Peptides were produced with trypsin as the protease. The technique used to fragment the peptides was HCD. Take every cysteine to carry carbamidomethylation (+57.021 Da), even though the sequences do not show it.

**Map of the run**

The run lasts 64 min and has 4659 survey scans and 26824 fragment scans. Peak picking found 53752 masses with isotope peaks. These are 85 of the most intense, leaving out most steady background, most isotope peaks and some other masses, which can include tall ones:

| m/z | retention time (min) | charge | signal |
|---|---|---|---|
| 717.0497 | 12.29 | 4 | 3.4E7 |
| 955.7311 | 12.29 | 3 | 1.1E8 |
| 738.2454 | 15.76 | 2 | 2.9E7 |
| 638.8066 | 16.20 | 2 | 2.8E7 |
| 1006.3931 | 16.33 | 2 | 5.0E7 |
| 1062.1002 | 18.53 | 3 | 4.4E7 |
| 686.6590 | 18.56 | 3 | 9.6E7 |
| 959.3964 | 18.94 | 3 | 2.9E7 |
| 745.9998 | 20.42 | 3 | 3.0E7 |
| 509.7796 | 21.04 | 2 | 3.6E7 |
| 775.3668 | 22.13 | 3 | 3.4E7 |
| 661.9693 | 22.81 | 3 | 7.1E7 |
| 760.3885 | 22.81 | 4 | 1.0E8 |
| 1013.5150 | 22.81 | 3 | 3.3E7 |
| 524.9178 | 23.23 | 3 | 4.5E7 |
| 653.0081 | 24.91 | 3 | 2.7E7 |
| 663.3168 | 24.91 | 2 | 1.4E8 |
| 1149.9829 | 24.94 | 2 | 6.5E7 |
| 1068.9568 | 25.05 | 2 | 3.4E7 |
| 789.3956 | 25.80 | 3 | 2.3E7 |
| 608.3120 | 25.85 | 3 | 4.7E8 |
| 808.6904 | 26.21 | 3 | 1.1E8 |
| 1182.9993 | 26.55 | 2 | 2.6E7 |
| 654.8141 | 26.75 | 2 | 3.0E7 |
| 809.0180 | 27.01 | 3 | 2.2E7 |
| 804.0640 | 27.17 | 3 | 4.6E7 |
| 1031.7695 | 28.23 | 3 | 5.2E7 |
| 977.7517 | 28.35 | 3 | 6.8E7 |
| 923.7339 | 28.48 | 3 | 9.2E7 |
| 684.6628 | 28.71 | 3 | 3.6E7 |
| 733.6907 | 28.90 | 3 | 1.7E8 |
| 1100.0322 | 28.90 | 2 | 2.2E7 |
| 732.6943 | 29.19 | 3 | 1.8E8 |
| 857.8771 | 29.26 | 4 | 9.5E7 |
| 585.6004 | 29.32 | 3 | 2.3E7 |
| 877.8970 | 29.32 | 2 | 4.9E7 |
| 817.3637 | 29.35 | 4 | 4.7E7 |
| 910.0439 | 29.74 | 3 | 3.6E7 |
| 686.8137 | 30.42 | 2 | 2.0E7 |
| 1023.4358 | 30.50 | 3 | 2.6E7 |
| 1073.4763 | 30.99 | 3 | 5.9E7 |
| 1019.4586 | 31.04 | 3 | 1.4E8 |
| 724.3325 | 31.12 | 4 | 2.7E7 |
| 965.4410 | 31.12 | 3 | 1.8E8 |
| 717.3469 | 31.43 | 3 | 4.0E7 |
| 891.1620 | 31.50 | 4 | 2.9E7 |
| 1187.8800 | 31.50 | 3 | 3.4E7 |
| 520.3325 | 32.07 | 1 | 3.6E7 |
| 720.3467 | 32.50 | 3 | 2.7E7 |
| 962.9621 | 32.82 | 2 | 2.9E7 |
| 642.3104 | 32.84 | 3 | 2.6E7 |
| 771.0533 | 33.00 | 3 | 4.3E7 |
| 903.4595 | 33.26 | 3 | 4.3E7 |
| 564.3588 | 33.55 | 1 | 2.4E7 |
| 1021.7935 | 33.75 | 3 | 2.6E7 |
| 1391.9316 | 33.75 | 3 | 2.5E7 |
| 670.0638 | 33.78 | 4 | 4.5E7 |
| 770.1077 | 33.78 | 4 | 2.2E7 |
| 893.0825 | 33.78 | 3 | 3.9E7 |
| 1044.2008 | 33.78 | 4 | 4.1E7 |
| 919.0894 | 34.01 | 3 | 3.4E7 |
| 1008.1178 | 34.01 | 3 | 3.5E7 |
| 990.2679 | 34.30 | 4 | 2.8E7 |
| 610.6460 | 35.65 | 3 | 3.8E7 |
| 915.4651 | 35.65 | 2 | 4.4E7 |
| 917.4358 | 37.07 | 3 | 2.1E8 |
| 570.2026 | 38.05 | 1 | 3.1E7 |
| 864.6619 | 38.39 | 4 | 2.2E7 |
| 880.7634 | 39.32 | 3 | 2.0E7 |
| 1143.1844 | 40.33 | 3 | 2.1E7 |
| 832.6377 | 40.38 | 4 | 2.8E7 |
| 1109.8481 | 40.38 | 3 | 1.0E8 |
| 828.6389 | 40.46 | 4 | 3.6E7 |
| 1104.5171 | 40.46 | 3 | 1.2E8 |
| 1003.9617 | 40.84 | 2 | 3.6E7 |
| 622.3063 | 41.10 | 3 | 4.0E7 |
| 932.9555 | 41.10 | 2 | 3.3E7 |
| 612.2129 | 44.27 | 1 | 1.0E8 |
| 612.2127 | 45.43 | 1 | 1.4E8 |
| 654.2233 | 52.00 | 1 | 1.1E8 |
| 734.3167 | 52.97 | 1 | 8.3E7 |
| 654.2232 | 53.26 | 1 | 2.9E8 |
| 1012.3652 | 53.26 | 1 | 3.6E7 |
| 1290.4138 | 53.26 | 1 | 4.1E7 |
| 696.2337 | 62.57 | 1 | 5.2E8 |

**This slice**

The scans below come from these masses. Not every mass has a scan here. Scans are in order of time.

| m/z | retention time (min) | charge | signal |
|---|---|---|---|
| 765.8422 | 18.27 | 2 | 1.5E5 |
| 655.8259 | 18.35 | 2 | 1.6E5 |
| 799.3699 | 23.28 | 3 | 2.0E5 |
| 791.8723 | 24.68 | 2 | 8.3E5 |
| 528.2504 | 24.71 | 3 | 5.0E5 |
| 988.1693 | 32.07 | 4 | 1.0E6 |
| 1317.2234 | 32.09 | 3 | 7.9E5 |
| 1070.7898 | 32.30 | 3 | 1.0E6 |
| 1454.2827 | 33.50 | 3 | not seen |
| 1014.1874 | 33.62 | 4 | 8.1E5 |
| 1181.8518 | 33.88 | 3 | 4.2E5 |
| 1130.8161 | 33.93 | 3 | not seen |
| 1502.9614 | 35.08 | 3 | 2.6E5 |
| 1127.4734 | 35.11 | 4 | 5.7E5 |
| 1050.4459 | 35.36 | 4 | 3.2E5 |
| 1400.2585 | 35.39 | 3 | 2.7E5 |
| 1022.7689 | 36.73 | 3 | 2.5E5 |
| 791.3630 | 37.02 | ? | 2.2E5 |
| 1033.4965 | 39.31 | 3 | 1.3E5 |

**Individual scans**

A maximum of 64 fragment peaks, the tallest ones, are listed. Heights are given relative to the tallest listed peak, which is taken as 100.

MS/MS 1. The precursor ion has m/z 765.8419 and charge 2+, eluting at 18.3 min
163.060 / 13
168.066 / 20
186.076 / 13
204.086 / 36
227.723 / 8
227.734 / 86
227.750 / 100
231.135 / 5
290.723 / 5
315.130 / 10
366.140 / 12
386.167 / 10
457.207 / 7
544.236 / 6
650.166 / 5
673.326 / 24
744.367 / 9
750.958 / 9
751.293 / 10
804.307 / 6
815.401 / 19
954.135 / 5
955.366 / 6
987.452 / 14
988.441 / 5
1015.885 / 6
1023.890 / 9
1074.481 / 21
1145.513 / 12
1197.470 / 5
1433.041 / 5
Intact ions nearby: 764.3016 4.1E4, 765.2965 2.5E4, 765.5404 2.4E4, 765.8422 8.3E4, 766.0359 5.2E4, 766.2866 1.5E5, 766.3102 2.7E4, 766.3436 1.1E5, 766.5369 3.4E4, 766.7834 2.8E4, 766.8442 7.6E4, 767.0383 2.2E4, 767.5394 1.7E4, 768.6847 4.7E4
Sequence: AGADAASGDAAPEASGGR (0.90)
Explained peaks: 315.130 b4 | 386.167 b5 | 457.207 b6 | 544.236 b7 | 673.326 y7 | 744.367 y8 | 815.401 y9 | 987.452 y11 | 1074.481 y12 | 1145.513 y13

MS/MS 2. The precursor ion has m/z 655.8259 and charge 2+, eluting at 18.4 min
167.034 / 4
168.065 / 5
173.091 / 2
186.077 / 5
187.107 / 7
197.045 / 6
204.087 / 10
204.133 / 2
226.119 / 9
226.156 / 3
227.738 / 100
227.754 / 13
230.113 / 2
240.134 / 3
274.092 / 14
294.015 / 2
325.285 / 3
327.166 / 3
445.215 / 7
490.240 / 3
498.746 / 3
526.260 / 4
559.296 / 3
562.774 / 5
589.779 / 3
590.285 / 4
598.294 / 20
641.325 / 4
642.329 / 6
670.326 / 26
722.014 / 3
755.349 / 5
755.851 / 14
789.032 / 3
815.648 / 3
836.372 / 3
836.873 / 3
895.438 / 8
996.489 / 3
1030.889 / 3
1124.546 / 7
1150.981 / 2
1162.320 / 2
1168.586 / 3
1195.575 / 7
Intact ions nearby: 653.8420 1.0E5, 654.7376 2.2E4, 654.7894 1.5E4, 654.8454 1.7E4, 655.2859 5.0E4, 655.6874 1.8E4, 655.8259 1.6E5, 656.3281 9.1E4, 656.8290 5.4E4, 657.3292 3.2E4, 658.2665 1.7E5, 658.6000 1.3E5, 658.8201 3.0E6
Sequence: RNSSPQPQTQAP (0.99)
Explained peaks: 187.107 y2 | 327.166 PQT internal | 445.215 b4 | 498.746 b9(2+) | 526.260 y5-H2O | 562.774 b10(2+) | 589.779 b11-NH3(2+) | 590.285 b11-NH3(2+)+i | 598.294 b11(2+) | 641.325 y6 | 642.329 a6 | 670.326 b6 | 895.438 b8 | 996.489 b9 | 1124.546 b10 | 1195.575 b11

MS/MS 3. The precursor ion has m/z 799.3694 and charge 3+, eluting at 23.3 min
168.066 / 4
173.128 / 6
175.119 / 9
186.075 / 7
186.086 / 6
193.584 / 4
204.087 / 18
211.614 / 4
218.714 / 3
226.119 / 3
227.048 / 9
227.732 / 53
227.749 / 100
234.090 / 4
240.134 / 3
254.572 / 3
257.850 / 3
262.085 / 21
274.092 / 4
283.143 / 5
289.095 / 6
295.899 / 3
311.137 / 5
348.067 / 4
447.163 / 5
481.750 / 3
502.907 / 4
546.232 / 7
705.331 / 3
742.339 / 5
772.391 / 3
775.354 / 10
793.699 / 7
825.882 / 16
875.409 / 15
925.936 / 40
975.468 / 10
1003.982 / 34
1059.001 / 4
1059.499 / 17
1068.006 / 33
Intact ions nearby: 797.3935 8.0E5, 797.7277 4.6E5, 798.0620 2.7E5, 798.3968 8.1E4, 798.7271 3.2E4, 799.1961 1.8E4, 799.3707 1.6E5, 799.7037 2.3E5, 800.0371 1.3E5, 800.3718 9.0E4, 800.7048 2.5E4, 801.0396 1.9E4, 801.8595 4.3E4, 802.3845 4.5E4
Sequence: TCQGVTVTGQQCEGTSEEIRR (0.90)
Explained peaks: 175.119 y1 | 186.086 QG internal | 234.090 a2 | 262.085 b2 | 289.095 CQ internal | 447.163 b4 | 546.232 b5 | 772.391 y6-NH3 | 775.354 y13(2+) | 793.699 precursor-NH3(3+) | 825.882 y14(2+) | 875.409 y15(2+) | 925.936 y16(2+) | 975.468 y17(2+) | 1003.982 y18(2+) | 1059.001 y19-H2O(2+) | 1059.499 y9-NH3 | 1068.006 y19(2+)

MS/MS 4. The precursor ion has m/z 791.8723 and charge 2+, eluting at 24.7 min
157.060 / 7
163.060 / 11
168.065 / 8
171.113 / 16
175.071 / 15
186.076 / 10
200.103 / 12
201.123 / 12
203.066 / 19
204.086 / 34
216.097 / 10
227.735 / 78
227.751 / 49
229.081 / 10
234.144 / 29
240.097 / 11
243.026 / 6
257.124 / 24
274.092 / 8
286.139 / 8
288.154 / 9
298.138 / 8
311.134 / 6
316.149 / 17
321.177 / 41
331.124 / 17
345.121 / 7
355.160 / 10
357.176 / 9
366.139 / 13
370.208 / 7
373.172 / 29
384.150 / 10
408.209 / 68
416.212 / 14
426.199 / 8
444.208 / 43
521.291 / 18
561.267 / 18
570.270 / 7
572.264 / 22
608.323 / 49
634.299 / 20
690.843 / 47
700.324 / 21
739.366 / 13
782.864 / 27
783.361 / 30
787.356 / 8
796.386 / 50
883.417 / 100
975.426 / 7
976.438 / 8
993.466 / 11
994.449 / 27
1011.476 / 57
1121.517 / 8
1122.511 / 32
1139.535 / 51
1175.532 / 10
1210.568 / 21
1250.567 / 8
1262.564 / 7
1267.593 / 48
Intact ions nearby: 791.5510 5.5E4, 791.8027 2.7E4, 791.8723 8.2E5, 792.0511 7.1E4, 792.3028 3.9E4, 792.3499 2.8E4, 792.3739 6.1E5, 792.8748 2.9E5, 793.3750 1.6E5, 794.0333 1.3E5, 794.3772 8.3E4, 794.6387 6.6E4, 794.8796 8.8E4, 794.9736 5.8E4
Sequence: SDIGAQQSGMSLSSSK (0.99)
Explained peaks: 171.113 IG internal | 175.071 a2 | 200.103 AQ internal | 201.123 SL internal | 203.066 b2 | 216.097 QS internal | 234.144 y2 | 257.124 QQ internal | 286.139 DIG internal | 288.154 a3 | 298.138 b3-H2O | 316.149 b3 | 321.177 y3 | 355.160 b4-H2O | 357.176 DIGA internal | 370.208 IGAQ internal | 373.172 b4 | 408.209 y4 | 416.212 a5 | 426.199 b5-H2O | 444.208 b5 | 521.291 y5 | 561.267 y11-H2O(2+) | 570.270 y11(2+) | 572.264 b6 | 608.323 y6 | 634.299 y13(2+) | 690.843 y14(2+) | 700.324 b7 | 739.366 y7 | 782.864 precursor-H2O(2+) | 783.361 precursor-NH3(2+) | 787.356 b8 | 796.386 y8 | 883.417 y9 | 975.426 b10 | 993.466 y10-H2O | 994.449 y10-NH3 | 1011.476 y10 | 1121.517 y11-H2O | 1122.511 y11-NH3 | 1139.535 y11 | 1175.532 b12 | 1210.568 y12 | 1250.567 y13-NH3 | 1262.564 b13 | 1267.593 y13

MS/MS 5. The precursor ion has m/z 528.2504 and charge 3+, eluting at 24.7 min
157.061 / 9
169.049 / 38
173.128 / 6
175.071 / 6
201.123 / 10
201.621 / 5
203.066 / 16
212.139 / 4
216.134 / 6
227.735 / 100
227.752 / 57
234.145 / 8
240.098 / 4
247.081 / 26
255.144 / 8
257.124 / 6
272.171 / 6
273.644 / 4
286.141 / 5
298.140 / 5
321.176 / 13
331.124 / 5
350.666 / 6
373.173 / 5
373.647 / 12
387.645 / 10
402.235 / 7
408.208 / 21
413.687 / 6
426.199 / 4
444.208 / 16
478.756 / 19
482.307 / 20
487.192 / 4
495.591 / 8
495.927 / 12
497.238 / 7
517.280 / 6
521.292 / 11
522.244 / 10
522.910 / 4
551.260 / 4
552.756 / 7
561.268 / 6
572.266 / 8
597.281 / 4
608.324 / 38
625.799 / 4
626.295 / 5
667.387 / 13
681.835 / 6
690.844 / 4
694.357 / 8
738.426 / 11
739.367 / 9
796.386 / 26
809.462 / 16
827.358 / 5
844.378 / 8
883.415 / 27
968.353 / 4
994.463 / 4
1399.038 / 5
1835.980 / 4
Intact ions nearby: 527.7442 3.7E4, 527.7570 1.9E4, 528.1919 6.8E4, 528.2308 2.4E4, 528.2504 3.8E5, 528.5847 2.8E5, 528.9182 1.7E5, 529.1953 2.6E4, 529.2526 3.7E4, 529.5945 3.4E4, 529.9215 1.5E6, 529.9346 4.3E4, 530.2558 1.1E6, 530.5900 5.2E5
Same neutral mass as scan 4, in a different charge state and at about the same time. The peaks in common include that scan's y3, y4, y5, y6, y7, y8, y9 and y14(2+).
Sequence: SDIGAQQSGMSLSSSK (0.99)
Explained peaks: 175.071 a2 | 203.066 b2 | 216.134 y2-H2O | 234.145 y2 | 257.124 GAQ internal | 286.141 DIG internal | 298.140 b3-H2O | 321.176 y3 | 373.173 b4 | 408.208 y4 | 426.199 b5-H2O | 444.208 b5 | 497.238 y10-H2O(2+) | 521.292 y5 | 522.244 precursor-H2O(3+) | 561.268 y11-H2O(2+) | 572.266 b6 | 597.281 y12-NH3(2+) | 608.324 y6 | 681.835 y14-H2O(2+) | 690.844 y14(2+) | 739.367 y7 | 796.386 y8 | 827.358 b9-NH3 | 844.378 b9 | 883.415 y9

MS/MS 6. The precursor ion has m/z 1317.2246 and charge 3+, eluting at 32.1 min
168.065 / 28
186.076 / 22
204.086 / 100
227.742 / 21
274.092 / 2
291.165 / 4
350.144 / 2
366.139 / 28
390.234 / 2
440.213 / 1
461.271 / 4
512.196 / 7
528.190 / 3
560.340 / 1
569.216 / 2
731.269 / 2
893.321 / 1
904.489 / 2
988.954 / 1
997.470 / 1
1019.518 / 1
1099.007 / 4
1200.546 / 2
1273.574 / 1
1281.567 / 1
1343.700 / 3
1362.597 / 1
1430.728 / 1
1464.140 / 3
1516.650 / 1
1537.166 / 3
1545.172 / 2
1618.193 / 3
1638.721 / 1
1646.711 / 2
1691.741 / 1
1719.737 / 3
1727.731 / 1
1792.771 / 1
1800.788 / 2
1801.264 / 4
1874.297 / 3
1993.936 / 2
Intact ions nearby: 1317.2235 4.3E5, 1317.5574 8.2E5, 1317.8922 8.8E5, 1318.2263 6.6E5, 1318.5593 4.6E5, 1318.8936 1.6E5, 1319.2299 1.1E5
Sequence: TNSTCSPNLDACLVAVSGK plus an N-glycan near 1956 Da; its composition is open (0.90)
Explained peaks: 168.065 ox HexNAc-2H2O | 186.076 ox HexNAc-H2O | 204.086 ox HexNAc | 291.165 y3 | 366.139 ox HexHexNAc | 390.234 y4 | 440.213 PNLD internal | 461.271 y5 | 512.196 ox HexHexNAcFuc | 528.190 ox Hex2HexNAc | 560.340 y6 | 731.269 b7-NH3 | 904.489 y9 | 997.470 Y0(2+) | 1019.518 y10 | 1099.007 Y1(2+) | 1200.546 Y2(2+) | 1273.574 Y2+Fuc(2+) | 1281.567 Y3(2+) | 1343.700 y13 | 1362.597 Y4(2+) | 1430.728 y14 | 1516.650 b14-NH3 | 1993.936 Y0

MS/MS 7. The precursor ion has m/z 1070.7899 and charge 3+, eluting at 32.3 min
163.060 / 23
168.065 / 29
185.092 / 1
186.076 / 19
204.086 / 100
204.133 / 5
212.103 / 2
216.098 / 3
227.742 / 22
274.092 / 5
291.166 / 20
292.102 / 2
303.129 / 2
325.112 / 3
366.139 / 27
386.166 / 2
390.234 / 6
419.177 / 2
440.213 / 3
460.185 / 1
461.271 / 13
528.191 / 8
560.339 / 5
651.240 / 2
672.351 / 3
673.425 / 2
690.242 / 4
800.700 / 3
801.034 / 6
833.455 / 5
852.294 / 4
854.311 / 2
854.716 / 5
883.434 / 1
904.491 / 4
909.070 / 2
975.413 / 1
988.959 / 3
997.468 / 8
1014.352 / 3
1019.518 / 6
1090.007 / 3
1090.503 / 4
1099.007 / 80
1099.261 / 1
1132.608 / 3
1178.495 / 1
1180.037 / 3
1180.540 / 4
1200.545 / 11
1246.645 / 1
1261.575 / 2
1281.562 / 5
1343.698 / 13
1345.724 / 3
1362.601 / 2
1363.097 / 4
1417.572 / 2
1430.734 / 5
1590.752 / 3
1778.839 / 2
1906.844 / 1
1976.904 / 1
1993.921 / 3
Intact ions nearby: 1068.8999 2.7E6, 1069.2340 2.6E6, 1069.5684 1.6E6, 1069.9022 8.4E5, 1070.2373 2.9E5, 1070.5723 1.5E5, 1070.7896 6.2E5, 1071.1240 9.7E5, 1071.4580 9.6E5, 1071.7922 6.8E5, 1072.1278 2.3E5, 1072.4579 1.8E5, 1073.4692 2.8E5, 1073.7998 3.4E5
Sequence: TNSTCSPNLDACLVAVSGK with an N-glycan of about 1216 Da, composition not settled (0.90)
Explained peaks: 168.065 ox HexNAc-2H2O | 185.092 SP internal | 186.076 ox HexNAc-H2O | 204.086 ox HexNAc | 204.133 y2 | 212.103 PN internal | 216.098 b2 | 291.166 y3 | 303.129 b3 | 366.139 ox HexHexNAc | 386.166 b4-H2O | 390.234 y4 | 440.213 PNLD internal | 460.185 LDAC internal | 461.271 y5 | 528.191 ox Hex2HexNAc | 560.339 y6 | 651.240 b6 | 672.351 y13(2+) | 673.425 y7 | 800.700 Y2(3+) | 801.034 Y2(3+)+i | 833.455 y8 | 854.716 Y3(3+) | 904.491 y9 | 975.413 b9 | 997.468 Y0(2+) | 1019.518 y10 | 1099.007 Y1(2+) | 1132.608 y11 | 1200.545 Y2(2+) | 1246.645 y12 | 1281.562 Y3(2+) | 1343.698 y13 | 1362.601 Y4(2+) | 1363.097 Y4(2+)+i | 1417.572 b13-NH3 | 1430.734 y14 | 1590.752 y15 | 1778.839 y17 | 1993.921 Y0

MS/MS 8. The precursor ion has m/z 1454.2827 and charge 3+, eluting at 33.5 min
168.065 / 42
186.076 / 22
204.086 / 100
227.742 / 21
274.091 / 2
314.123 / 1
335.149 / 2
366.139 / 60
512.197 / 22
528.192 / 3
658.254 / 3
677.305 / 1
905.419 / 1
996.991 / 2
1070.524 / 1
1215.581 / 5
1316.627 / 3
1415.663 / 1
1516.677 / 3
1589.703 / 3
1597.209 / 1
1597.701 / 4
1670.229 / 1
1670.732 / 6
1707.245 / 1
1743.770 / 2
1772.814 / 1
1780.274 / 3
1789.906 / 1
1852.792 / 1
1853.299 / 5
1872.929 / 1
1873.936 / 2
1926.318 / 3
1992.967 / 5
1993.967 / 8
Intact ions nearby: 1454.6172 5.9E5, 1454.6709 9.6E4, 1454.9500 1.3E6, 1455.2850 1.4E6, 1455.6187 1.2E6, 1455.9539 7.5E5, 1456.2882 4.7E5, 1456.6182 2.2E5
Sequence: FLNVTPNVEVNVECR with an N-glycan of about 2571 Da, composition not settled (0.90)
Explained peaks: 168.065 ox HexNAc-2H2O | 186.076 ox HexNAc-H2O | 204.086 ox HexNAc | 274.091 ox NeuAc-H2O | 335.149 y2 | 366.139 ox HexHexNAc | 512.197 ox HexHexNAcFuc | 528.192 ox Hex2HexNAc | 677.305 y5 | 905.419 y7 | 996.991 Y1(2+) | 1215.581 y10 | 1316.627 y11 | 1789.906 Y0 | 1992.967 Y1 | 1993.967 Y1+i

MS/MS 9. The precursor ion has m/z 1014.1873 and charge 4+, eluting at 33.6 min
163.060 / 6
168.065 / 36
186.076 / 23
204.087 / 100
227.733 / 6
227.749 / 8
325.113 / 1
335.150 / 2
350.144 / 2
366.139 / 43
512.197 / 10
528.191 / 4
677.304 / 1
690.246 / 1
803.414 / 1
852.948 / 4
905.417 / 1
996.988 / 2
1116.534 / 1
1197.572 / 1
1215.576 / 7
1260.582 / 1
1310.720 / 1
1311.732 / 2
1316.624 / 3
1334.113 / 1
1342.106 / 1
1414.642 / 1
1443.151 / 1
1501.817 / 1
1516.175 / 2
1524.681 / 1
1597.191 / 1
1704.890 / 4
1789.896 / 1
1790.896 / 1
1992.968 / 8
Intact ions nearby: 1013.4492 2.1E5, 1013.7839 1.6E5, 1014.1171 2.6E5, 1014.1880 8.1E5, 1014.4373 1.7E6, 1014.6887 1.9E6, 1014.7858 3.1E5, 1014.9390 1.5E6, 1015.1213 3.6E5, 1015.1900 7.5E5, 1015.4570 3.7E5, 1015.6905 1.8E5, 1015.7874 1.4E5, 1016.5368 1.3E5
Sequence: FLNVTPNVEVNVECR, glycosylated (about 2264 Da of glycan, composition uncertain) (0.90)
Explained peaks: 168.065 ox HexNAc-2H2O | 186.076 ox HexNAc-H2O | 204.087 ox HexNAc | 335.150 y2 | 366.139 ox HexHexNAc | 512.197 ox HexHexNAcFuc | 528.191 ox Hex2HexNAc | 677.304 y5 | 905.417 y7 | 996.988 Y1(2+) | 1197.572 y10-H2O | 1215.576 y10 | 1260.582 Y4(2+) | 1316.624 y11 | 1789.896 Y0 | 1790.896 Y0+i | 1992.968 Y1

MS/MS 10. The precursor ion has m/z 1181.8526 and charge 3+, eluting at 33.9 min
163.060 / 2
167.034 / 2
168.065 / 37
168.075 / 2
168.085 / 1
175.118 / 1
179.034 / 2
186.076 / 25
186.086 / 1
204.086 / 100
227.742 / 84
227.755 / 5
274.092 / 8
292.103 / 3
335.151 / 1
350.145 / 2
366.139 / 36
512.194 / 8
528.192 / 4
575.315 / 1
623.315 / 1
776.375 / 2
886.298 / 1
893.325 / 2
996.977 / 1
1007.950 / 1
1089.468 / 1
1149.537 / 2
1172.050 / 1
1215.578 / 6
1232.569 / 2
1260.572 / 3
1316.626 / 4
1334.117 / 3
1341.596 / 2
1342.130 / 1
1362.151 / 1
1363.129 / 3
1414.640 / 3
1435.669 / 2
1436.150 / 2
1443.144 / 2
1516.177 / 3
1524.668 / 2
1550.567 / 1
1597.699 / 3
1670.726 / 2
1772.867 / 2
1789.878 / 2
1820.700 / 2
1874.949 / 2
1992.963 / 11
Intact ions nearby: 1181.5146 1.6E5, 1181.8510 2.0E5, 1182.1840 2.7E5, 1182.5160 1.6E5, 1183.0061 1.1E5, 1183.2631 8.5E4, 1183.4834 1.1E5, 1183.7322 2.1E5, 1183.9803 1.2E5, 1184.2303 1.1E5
Sequence: FLNVTPNVEVNVECR, glycosylated (about 1753 Da of glycan, composition uncertain), taking the precursor as the M+1 isotope peak (0.90)
Explained peaks: 168.065 ox HexNAc-2H2O | 175.118 y1 | 186.076 ox HexNAc-H2O | 204.086 ox HexNAc | 335.151 y2 | 366.139 ox HexHexNAc | 512.194 ox HexHexNAcFuc | 528.192 ox Hex2HexNAc | 575.315 b5 | 776.375 y6 | 996.977 Y1(2+) | 1215.578 y10 | 1260.572 Y4(2+) | 1316.626 y11 | 1341.596 Y5(2+) | 1789.878 Y0 | 1992.963 Y1

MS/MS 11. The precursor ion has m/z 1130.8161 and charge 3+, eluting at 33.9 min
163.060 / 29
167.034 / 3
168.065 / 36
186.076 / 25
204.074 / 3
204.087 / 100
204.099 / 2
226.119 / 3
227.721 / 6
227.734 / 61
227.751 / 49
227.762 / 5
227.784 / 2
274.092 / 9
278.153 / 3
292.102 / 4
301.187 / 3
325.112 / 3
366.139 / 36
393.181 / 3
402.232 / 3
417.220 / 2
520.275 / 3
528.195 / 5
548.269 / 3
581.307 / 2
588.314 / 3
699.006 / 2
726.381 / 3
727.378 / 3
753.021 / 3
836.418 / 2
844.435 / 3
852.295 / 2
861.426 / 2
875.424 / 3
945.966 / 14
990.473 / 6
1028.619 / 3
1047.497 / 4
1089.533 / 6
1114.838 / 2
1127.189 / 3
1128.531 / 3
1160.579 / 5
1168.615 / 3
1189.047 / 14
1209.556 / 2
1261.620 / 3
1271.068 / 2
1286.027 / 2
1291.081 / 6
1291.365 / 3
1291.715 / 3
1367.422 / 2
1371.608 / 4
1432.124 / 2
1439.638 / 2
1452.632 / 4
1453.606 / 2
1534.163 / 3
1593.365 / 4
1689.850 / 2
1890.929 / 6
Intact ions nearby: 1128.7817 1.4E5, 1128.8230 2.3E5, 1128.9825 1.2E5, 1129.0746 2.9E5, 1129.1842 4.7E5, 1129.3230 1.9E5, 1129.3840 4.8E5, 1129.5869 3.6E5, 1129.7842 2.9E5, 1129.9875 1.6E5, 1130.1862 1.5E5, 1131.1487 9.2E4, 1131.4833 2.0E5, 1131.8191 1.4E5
Sequence: AINQTAVECIWTGPK carrying about 1703 Da of N-glycan of unsettled composition (0.90)
Explained peaks: 168.065 ox HexNAc-2H2O | 186.076 ox HexNAc-H2O | 204.087 ox HexNAc | 301.187 y3 | 366.139 ox HexHexNAc | 402.232 y4 | 528.195 ox Hex2HexNAc | 581.307 b6-H2O | 588.314 y5 | 844.435 Y0(2+) | 861.426 y7 | 945.966 Y1(2+) | 990.473 y8 | 1047.497 Y2(2+) | 1089.533 y9 | 1128.531 Y3(2+) | 1160.579 y10 | 1209.556 Y4(2+) | 1261.620 y11 | 1890.929 Y1

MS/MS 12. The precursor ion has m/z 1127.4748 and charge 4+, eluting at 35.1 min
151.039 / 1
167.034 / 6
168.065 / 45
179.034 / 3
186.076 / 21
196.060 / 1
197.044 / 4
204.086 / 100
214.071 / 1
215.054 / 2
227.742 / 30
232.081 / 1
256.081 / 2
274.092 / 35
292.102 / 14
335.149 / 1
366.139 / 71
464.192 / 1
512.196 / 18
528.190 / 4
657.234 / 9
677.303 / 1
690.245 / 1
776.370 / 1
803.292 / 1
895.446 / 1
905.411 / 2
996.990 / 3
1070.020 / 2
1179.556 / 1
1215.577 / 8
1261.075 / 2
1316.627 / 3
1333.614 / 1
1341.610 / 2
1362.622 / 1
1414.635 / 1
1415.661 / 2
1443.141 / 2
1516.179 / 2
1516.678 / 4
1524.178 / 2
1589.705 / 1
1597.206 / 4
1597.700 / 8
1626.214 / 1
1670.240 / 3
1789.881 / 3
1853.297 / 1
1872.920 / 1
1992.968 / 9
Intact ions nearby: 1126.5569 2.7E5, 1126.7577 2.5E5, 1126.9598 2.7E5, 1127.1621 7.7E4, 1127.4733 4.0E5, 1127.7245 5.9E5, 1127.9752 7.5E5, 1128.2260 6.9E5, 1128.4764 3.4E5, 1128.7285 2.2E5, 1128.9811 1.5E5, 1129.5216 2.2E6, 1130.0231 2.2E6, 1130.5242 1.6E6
Sequence: FLN[Glycan:HexNAc5Hex6Fuc1NeuAc2]VTPNVEVNVECR as its M+1 isotope (0.90)
Explained peaks: 168.065 ox HexNAc-2H2O | 186.076 ox HexNAc-H2O | 204.086 ox HexNAc | 274.092 ox NeuAc-H2O | 292.102 ox NeuAc | 335.149 y2 | 366.139 ox HexHexNAc | 464.192 y3 | 512.196 ox HexHexNAcFuc | 528.190 ox Hex2HexNAc | 657.234 ox HexHexNAcNeuAc | 677.303 y5 | 776.370 y6 | 895.446 Y0(2+) | 905.411 y7 | 996.990 Y1(2+) | 1070.020 Y1+Fuc(2+) | 1179.556 Y3(2+) | 1215.577 y10 | 1316.627 y11 | 1341.610 Y5(2+) | 1789.881 Y0 | 1992.968 Y1

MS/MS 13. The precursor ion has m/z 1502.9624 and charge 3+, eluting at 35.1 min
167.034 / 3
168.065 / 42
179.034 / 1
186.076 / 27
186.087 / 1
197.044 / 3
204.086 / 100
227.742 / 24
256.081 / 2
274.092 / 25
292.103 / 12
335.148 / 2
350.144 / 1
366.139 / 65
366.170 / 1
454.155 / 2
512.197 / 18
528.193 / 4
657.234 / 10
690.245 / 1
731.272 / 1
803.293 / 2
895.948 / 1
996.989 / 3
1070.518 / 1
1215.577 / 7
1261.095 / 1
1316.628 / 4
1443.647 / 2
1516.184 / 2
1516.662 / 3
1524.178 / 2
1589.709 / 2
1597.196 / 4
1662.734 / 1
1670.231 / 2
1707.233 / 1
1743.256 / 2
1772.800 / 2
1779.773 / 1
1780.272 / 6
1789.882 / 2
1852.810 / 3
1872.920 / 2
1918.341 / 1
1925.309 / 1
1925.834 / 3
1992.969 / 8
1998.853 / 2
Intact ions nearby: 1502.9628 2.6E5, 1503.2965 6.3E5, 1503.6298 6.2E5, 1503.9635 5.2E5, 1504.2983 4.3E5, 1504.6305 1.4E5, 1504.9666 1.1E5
Sequence: FLN[Glycan:HexNAc5Hex6Fuc1NeuAc2]VTPNVEVNVECR as its M+1 isotope (0.90)
Explained peaks: 168.065 ox HexNAc-2H2O | 186.076 ox HexNAc-H2O | 204.086 ox HexNAc | 274.092 ox NeuAc-H2O | 292.103 ox NeuAc | 335.148 y2 | 366.139 ox HexHexNAc | 512.197 ox HexHexNAcFuc | 528.193 ox Hex2HexNAc | 657.234 ox HexHexNAcNeuAc | 996.989 Y1(2+) | 1215.577 y10 | 1316.628 y11 | 1789.882 Y0 | 1992.969 Y1

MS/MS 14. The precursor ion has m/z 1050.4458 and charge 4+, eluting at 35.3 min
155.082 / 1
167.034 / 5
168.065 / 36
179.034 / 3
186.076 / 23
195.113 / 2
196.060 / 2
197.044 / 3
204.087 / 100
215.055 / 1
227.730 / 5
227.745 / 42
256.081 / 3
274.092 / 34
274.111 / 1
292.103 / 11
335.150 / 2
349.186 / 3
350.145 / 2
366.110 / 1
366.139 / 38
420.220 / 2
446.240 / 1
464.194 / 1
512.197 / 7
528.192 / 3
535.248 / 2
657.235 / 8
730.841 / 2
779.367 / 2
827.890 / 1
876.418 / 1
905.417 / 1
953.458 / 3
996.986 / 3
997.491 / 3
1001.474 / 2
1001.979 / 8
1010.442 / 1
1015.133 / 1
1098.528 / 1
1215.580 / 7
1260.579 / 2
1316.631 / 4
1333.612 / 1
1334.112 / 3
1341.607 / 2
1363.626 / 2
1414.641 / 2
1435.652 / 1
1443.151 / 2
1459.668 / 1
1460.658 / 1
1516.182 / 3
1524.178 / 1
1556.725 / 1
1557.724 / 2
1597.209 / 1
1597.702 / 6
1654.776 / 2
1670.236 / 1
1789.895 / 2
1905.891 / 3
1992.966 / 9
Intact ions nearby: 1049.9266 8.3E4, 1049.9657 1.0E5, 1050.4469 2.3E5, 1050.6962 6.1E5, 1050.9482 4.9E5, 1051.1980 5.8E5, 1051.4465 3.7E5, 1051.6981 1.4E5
Sequence: FLNVTPNVEVNVECR, glycosylated (about 2409 Da of glycan, composition uncertain) (0.90)
Explained peaks: 168.065 ox HexNAc-2H2O | 186.076 ox HexNAc-H2O | 204.087 ox HexNAc | 274.092 ox NeuAc-H2O | 292.103 ox NeuAc | 335.150 y2 | 366.139 ox HexHexNAc | 464.194 y3 | 512.197 ox HexHexNAcFuc | 528.192 ox Hex2HexNAc | 657.235 ox HexHexNAcNeuAc | 905.417 y7 | 996.986 Y1(2+) | 997.491 Y1(2+)+i | 1098.528 Y2(2+) | 1215.580 y10 | 1260.579 Y4(2+) | 1316.631 y11 | 1341.607 Y5(2+) | 1789.895 Y0 | 1992.966 Y1

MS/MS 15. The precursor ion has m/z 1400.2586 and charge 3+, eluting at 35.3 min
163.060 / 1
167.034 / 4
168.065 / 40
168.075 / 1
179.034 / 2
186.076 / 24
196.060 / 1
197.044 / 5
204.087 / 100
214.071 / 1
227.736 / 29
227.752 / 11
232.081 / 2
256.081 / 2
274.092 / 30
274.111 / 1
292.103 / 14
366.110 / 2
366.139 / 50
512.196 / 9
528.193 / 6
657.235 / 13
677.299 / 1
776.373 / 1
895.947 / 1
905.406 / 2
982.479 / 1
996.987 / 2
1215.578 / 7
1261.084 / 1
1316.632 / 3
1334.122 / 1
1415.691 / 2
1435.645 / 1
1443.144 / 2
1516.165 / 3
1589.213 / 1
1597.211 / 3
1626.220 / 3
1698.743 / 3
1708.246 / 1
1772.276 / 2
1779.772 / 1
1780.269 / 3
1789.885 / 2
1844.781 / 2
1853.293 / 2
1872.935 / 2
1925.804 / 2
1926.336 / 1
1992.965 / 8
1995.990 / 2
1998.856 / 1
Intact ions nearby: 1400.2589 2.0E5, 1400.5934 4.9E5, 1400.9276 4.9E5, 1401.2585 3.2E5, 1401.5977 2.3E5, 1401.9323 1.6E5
Sequence: FLNVTPNVEVNVECR with an N-glycan of about 2409 Da, composition not settled (0.90)
Explained peaks: 168.065 ox HexNAc-2H2O | 186.076 ox HexNAc-H2O | 204.087 ox HexNAc | 274.092 ox NeuAc-H2O | 292.103 ox NeuAc | 366.139 ox HexHexNAc | 512.196 ox HexHexNAcFuc | 528.193 ox Hex2HexNAc | 657.235 ox HexHexNAcNeuAc | 677.299 y5 | 776.373 y6 | 905.406 y7 | 996.987 Y1(2+) | 1215.578 y10 | 1316.632 y11 | 1415.691 y12 | 1789.885 Y0 | 1992.965 Y1

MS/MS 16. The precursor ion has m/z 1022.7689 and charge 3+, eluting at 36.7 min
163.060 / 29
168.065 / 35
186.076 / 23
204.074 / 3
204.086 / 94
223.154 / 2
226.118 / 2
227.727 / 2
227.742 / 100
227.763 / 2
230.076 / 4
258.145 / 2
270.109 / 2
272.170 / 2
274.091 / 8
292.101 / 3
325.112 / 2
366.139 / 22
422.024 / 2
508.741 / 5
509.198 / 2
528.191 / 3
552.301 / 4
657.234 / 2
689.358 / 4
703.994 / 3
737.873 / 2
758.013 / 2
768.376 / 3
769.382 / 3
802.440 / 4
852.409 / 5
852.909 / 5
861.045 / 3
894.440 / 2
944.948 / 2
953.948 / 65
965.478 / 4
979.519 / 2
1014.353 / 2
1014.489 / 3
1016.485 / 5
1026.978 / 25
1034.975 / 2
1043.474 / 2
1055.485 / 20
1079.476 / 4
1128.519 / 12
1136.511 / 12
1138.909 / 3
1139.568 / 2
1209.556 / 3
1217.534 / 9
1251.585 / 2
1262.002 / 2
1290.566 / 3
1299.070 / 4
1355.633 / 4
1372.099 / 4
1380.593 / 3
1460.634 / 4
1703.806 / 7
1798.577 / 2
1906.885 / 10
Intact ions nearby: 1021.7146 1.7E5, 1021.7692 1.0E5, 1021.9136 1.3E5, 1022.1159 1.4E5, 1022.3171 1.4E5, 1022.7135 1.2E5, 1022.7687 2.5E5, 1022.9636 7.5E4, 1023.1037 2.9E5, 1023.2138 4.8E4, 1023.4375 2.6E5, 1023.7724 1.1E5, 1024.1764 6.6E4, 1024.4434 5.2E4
Sequence: DNATEEEILHYLEK plus an N-glycan near 1362 Da; its composition is open (0.90)
Explained peaks: 168.065 ox HexNAc-2H2O | 186.076 ox HexNAc-H2O | 204.086 ox HexNAc | 230.076 b2 | 258.145 y2-H2O | 366.139 ox HexHexNAc | 528.191 ox Hex2HexNAc | 552.301 y4 | 689.358 y5 | 703.994 Y2(3+) | 737.873 y12(2+) | 758.013 Y3(3+) | 802.440 y6 | 852.409 Y0(2+) | 852.909 Y0(2+)+i | 953.948 Y1(2+) | 1026.978 Y1+Fuc(2+) | 1055.485 Y2(2+) | 1128.519 Y2+Fuc(2+) | 1136.511 Y3(2+) | 1217.534 Y4(2+) | 1703.806 Y0 | 1906.885 Y1

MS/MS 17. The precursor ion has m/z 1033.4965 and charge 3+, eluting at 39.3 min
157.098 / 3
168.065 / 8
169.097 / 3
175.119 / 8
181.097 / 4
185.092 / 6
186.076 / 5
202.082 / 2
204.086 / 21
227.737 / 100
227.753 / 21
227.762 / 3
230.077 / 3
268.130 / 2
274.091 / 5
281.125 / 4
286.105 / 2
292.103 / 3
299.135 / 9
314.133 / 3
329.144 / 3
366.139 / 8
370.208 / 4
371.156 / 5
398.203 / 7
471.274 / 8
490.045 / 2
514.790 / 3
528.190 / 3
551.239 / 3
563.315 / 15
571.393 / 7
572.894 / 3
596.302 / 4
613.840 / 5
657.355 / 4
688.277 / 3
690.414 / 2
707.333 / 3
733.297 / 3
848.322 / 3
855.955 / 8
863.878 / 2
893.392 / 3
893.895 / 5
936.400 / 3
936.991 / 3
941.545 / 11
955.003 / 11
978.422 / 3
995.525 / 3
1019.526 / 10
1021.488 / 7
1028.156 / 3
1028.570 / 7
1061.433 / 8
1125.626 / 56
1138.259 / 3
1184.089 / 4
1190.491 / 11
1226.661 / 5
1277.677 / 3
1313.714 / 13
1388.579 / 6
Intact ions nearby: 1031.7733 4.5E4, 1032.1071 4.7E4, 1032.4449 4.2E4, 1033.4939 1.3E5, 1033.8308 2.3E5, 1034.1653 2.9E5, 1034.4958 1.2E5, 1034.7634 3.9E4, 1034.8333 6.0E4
Sequence: DTSSNDIN[Deamidated]GGVEPTPSNVSTPSPSADLLGLR (0.90)
Explained peaks: 157.098 GV internal | 175.119 y1 | 185.092 PS internal | 202.082 SN internal | 230.077 ND internal | 281.125 PSN-H2O internal | 286.105 b3-H2O | 299.135 PSN internal | 329.144 N[Deamidated]GGV internal | 371.156 PSAD internal | 398.203 PSNV internal | 471.274 y9(2+) | 514.790 y10(2+) | 563.315 y11(2+) | 571.393 y5 | 596.302 PTPSNV internal | 613.840 y12(2+) | 657.355 y13(2+) | 733.297 b7 | 848.322 b8 | 855.955 y17(2+) | 941.545 y9 | 955.003 y19(2+) | 1019.526 y20(2+) | 1028.570 y10 | 1061.433 b11 | 1125.626 y11 | 1190.491 b12 | 1226.661 y12 | 1313.714 y13 | 1388.579 b14

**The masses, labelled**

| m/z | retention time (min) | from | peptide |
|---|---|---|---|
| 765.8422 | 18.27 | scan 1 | AGADAASGDAAPEASGGR |
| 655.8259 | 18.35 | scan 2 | RNSSPQPQTQAP |
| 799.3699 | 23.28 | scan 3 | TCQGVTVTGQQCEGTSEEIRR |
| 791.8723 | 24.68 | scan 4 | SDIGAQQSGMSLSSSK |
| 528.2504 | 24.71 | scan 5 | SDIGAQQSGMSLSSSK |
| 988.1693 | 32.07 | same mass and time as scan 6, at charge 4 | TNSTCSPNLDACLVAVSGK with an N-glycan of about 1956 Da, composition not settled |
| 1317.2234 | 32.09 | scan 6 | TNSTCSPNLDACLVAVSGK plus an N-glycan near 1956 Da; its composition is open |
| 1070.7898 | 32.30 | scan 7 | TNSTCSPNLDACLVAVSGK with an N-glycan of about 1216 Da, composition not settled |
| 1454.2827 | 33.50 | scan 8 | FLNVTPNVEVNVECR carrying about 2571 Da of N-glycan of unsettled composition |
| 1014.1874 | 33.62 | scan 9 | FLNVTPNVEVNVECR carrying about 2264 Da of N-glycan of unsettled composition |
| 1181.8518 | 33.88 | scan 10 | FLNVTPNVEVNVECR plus an N-glycan near 1753 Da; its composition is open, taking the precursor as the M+1 isotope peak |
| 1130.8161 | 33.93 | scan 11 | AINQTAVECIWTGPK plus an N-glycan near 1703 Da; its composition is open |
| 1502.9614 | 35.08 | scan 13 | FLN[Glycan:HexNAc5Hex6Fuc1NeuAc2]VTPNVEVNVECR as its M+1 isotope |
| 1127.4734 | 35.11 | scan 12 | FLN[Glycan:HexNAc5Hex6Fuc1NeuAc2]VTPNVEVNVECR as its M+1 isotope |
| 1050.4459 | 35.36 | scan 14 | FLNVTPNVEVNVECR, glycosylated (about 2409 Da of glycan, composition uncertain) |
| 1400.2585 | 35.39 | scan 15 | FLNVTPNVEVNVECR carrying about 2409 Da of N-glycan of unsettled composition |
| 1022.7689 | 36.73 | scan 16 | DNATEEEILHYLEK carrying about 1362 Da of N-glycan of unsettled composition |
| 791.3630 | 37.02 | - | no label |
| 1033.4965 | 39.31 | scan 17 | DTSSNDIN[Deamidated]GGVEPTPSNVSTPSPSADLLGLR |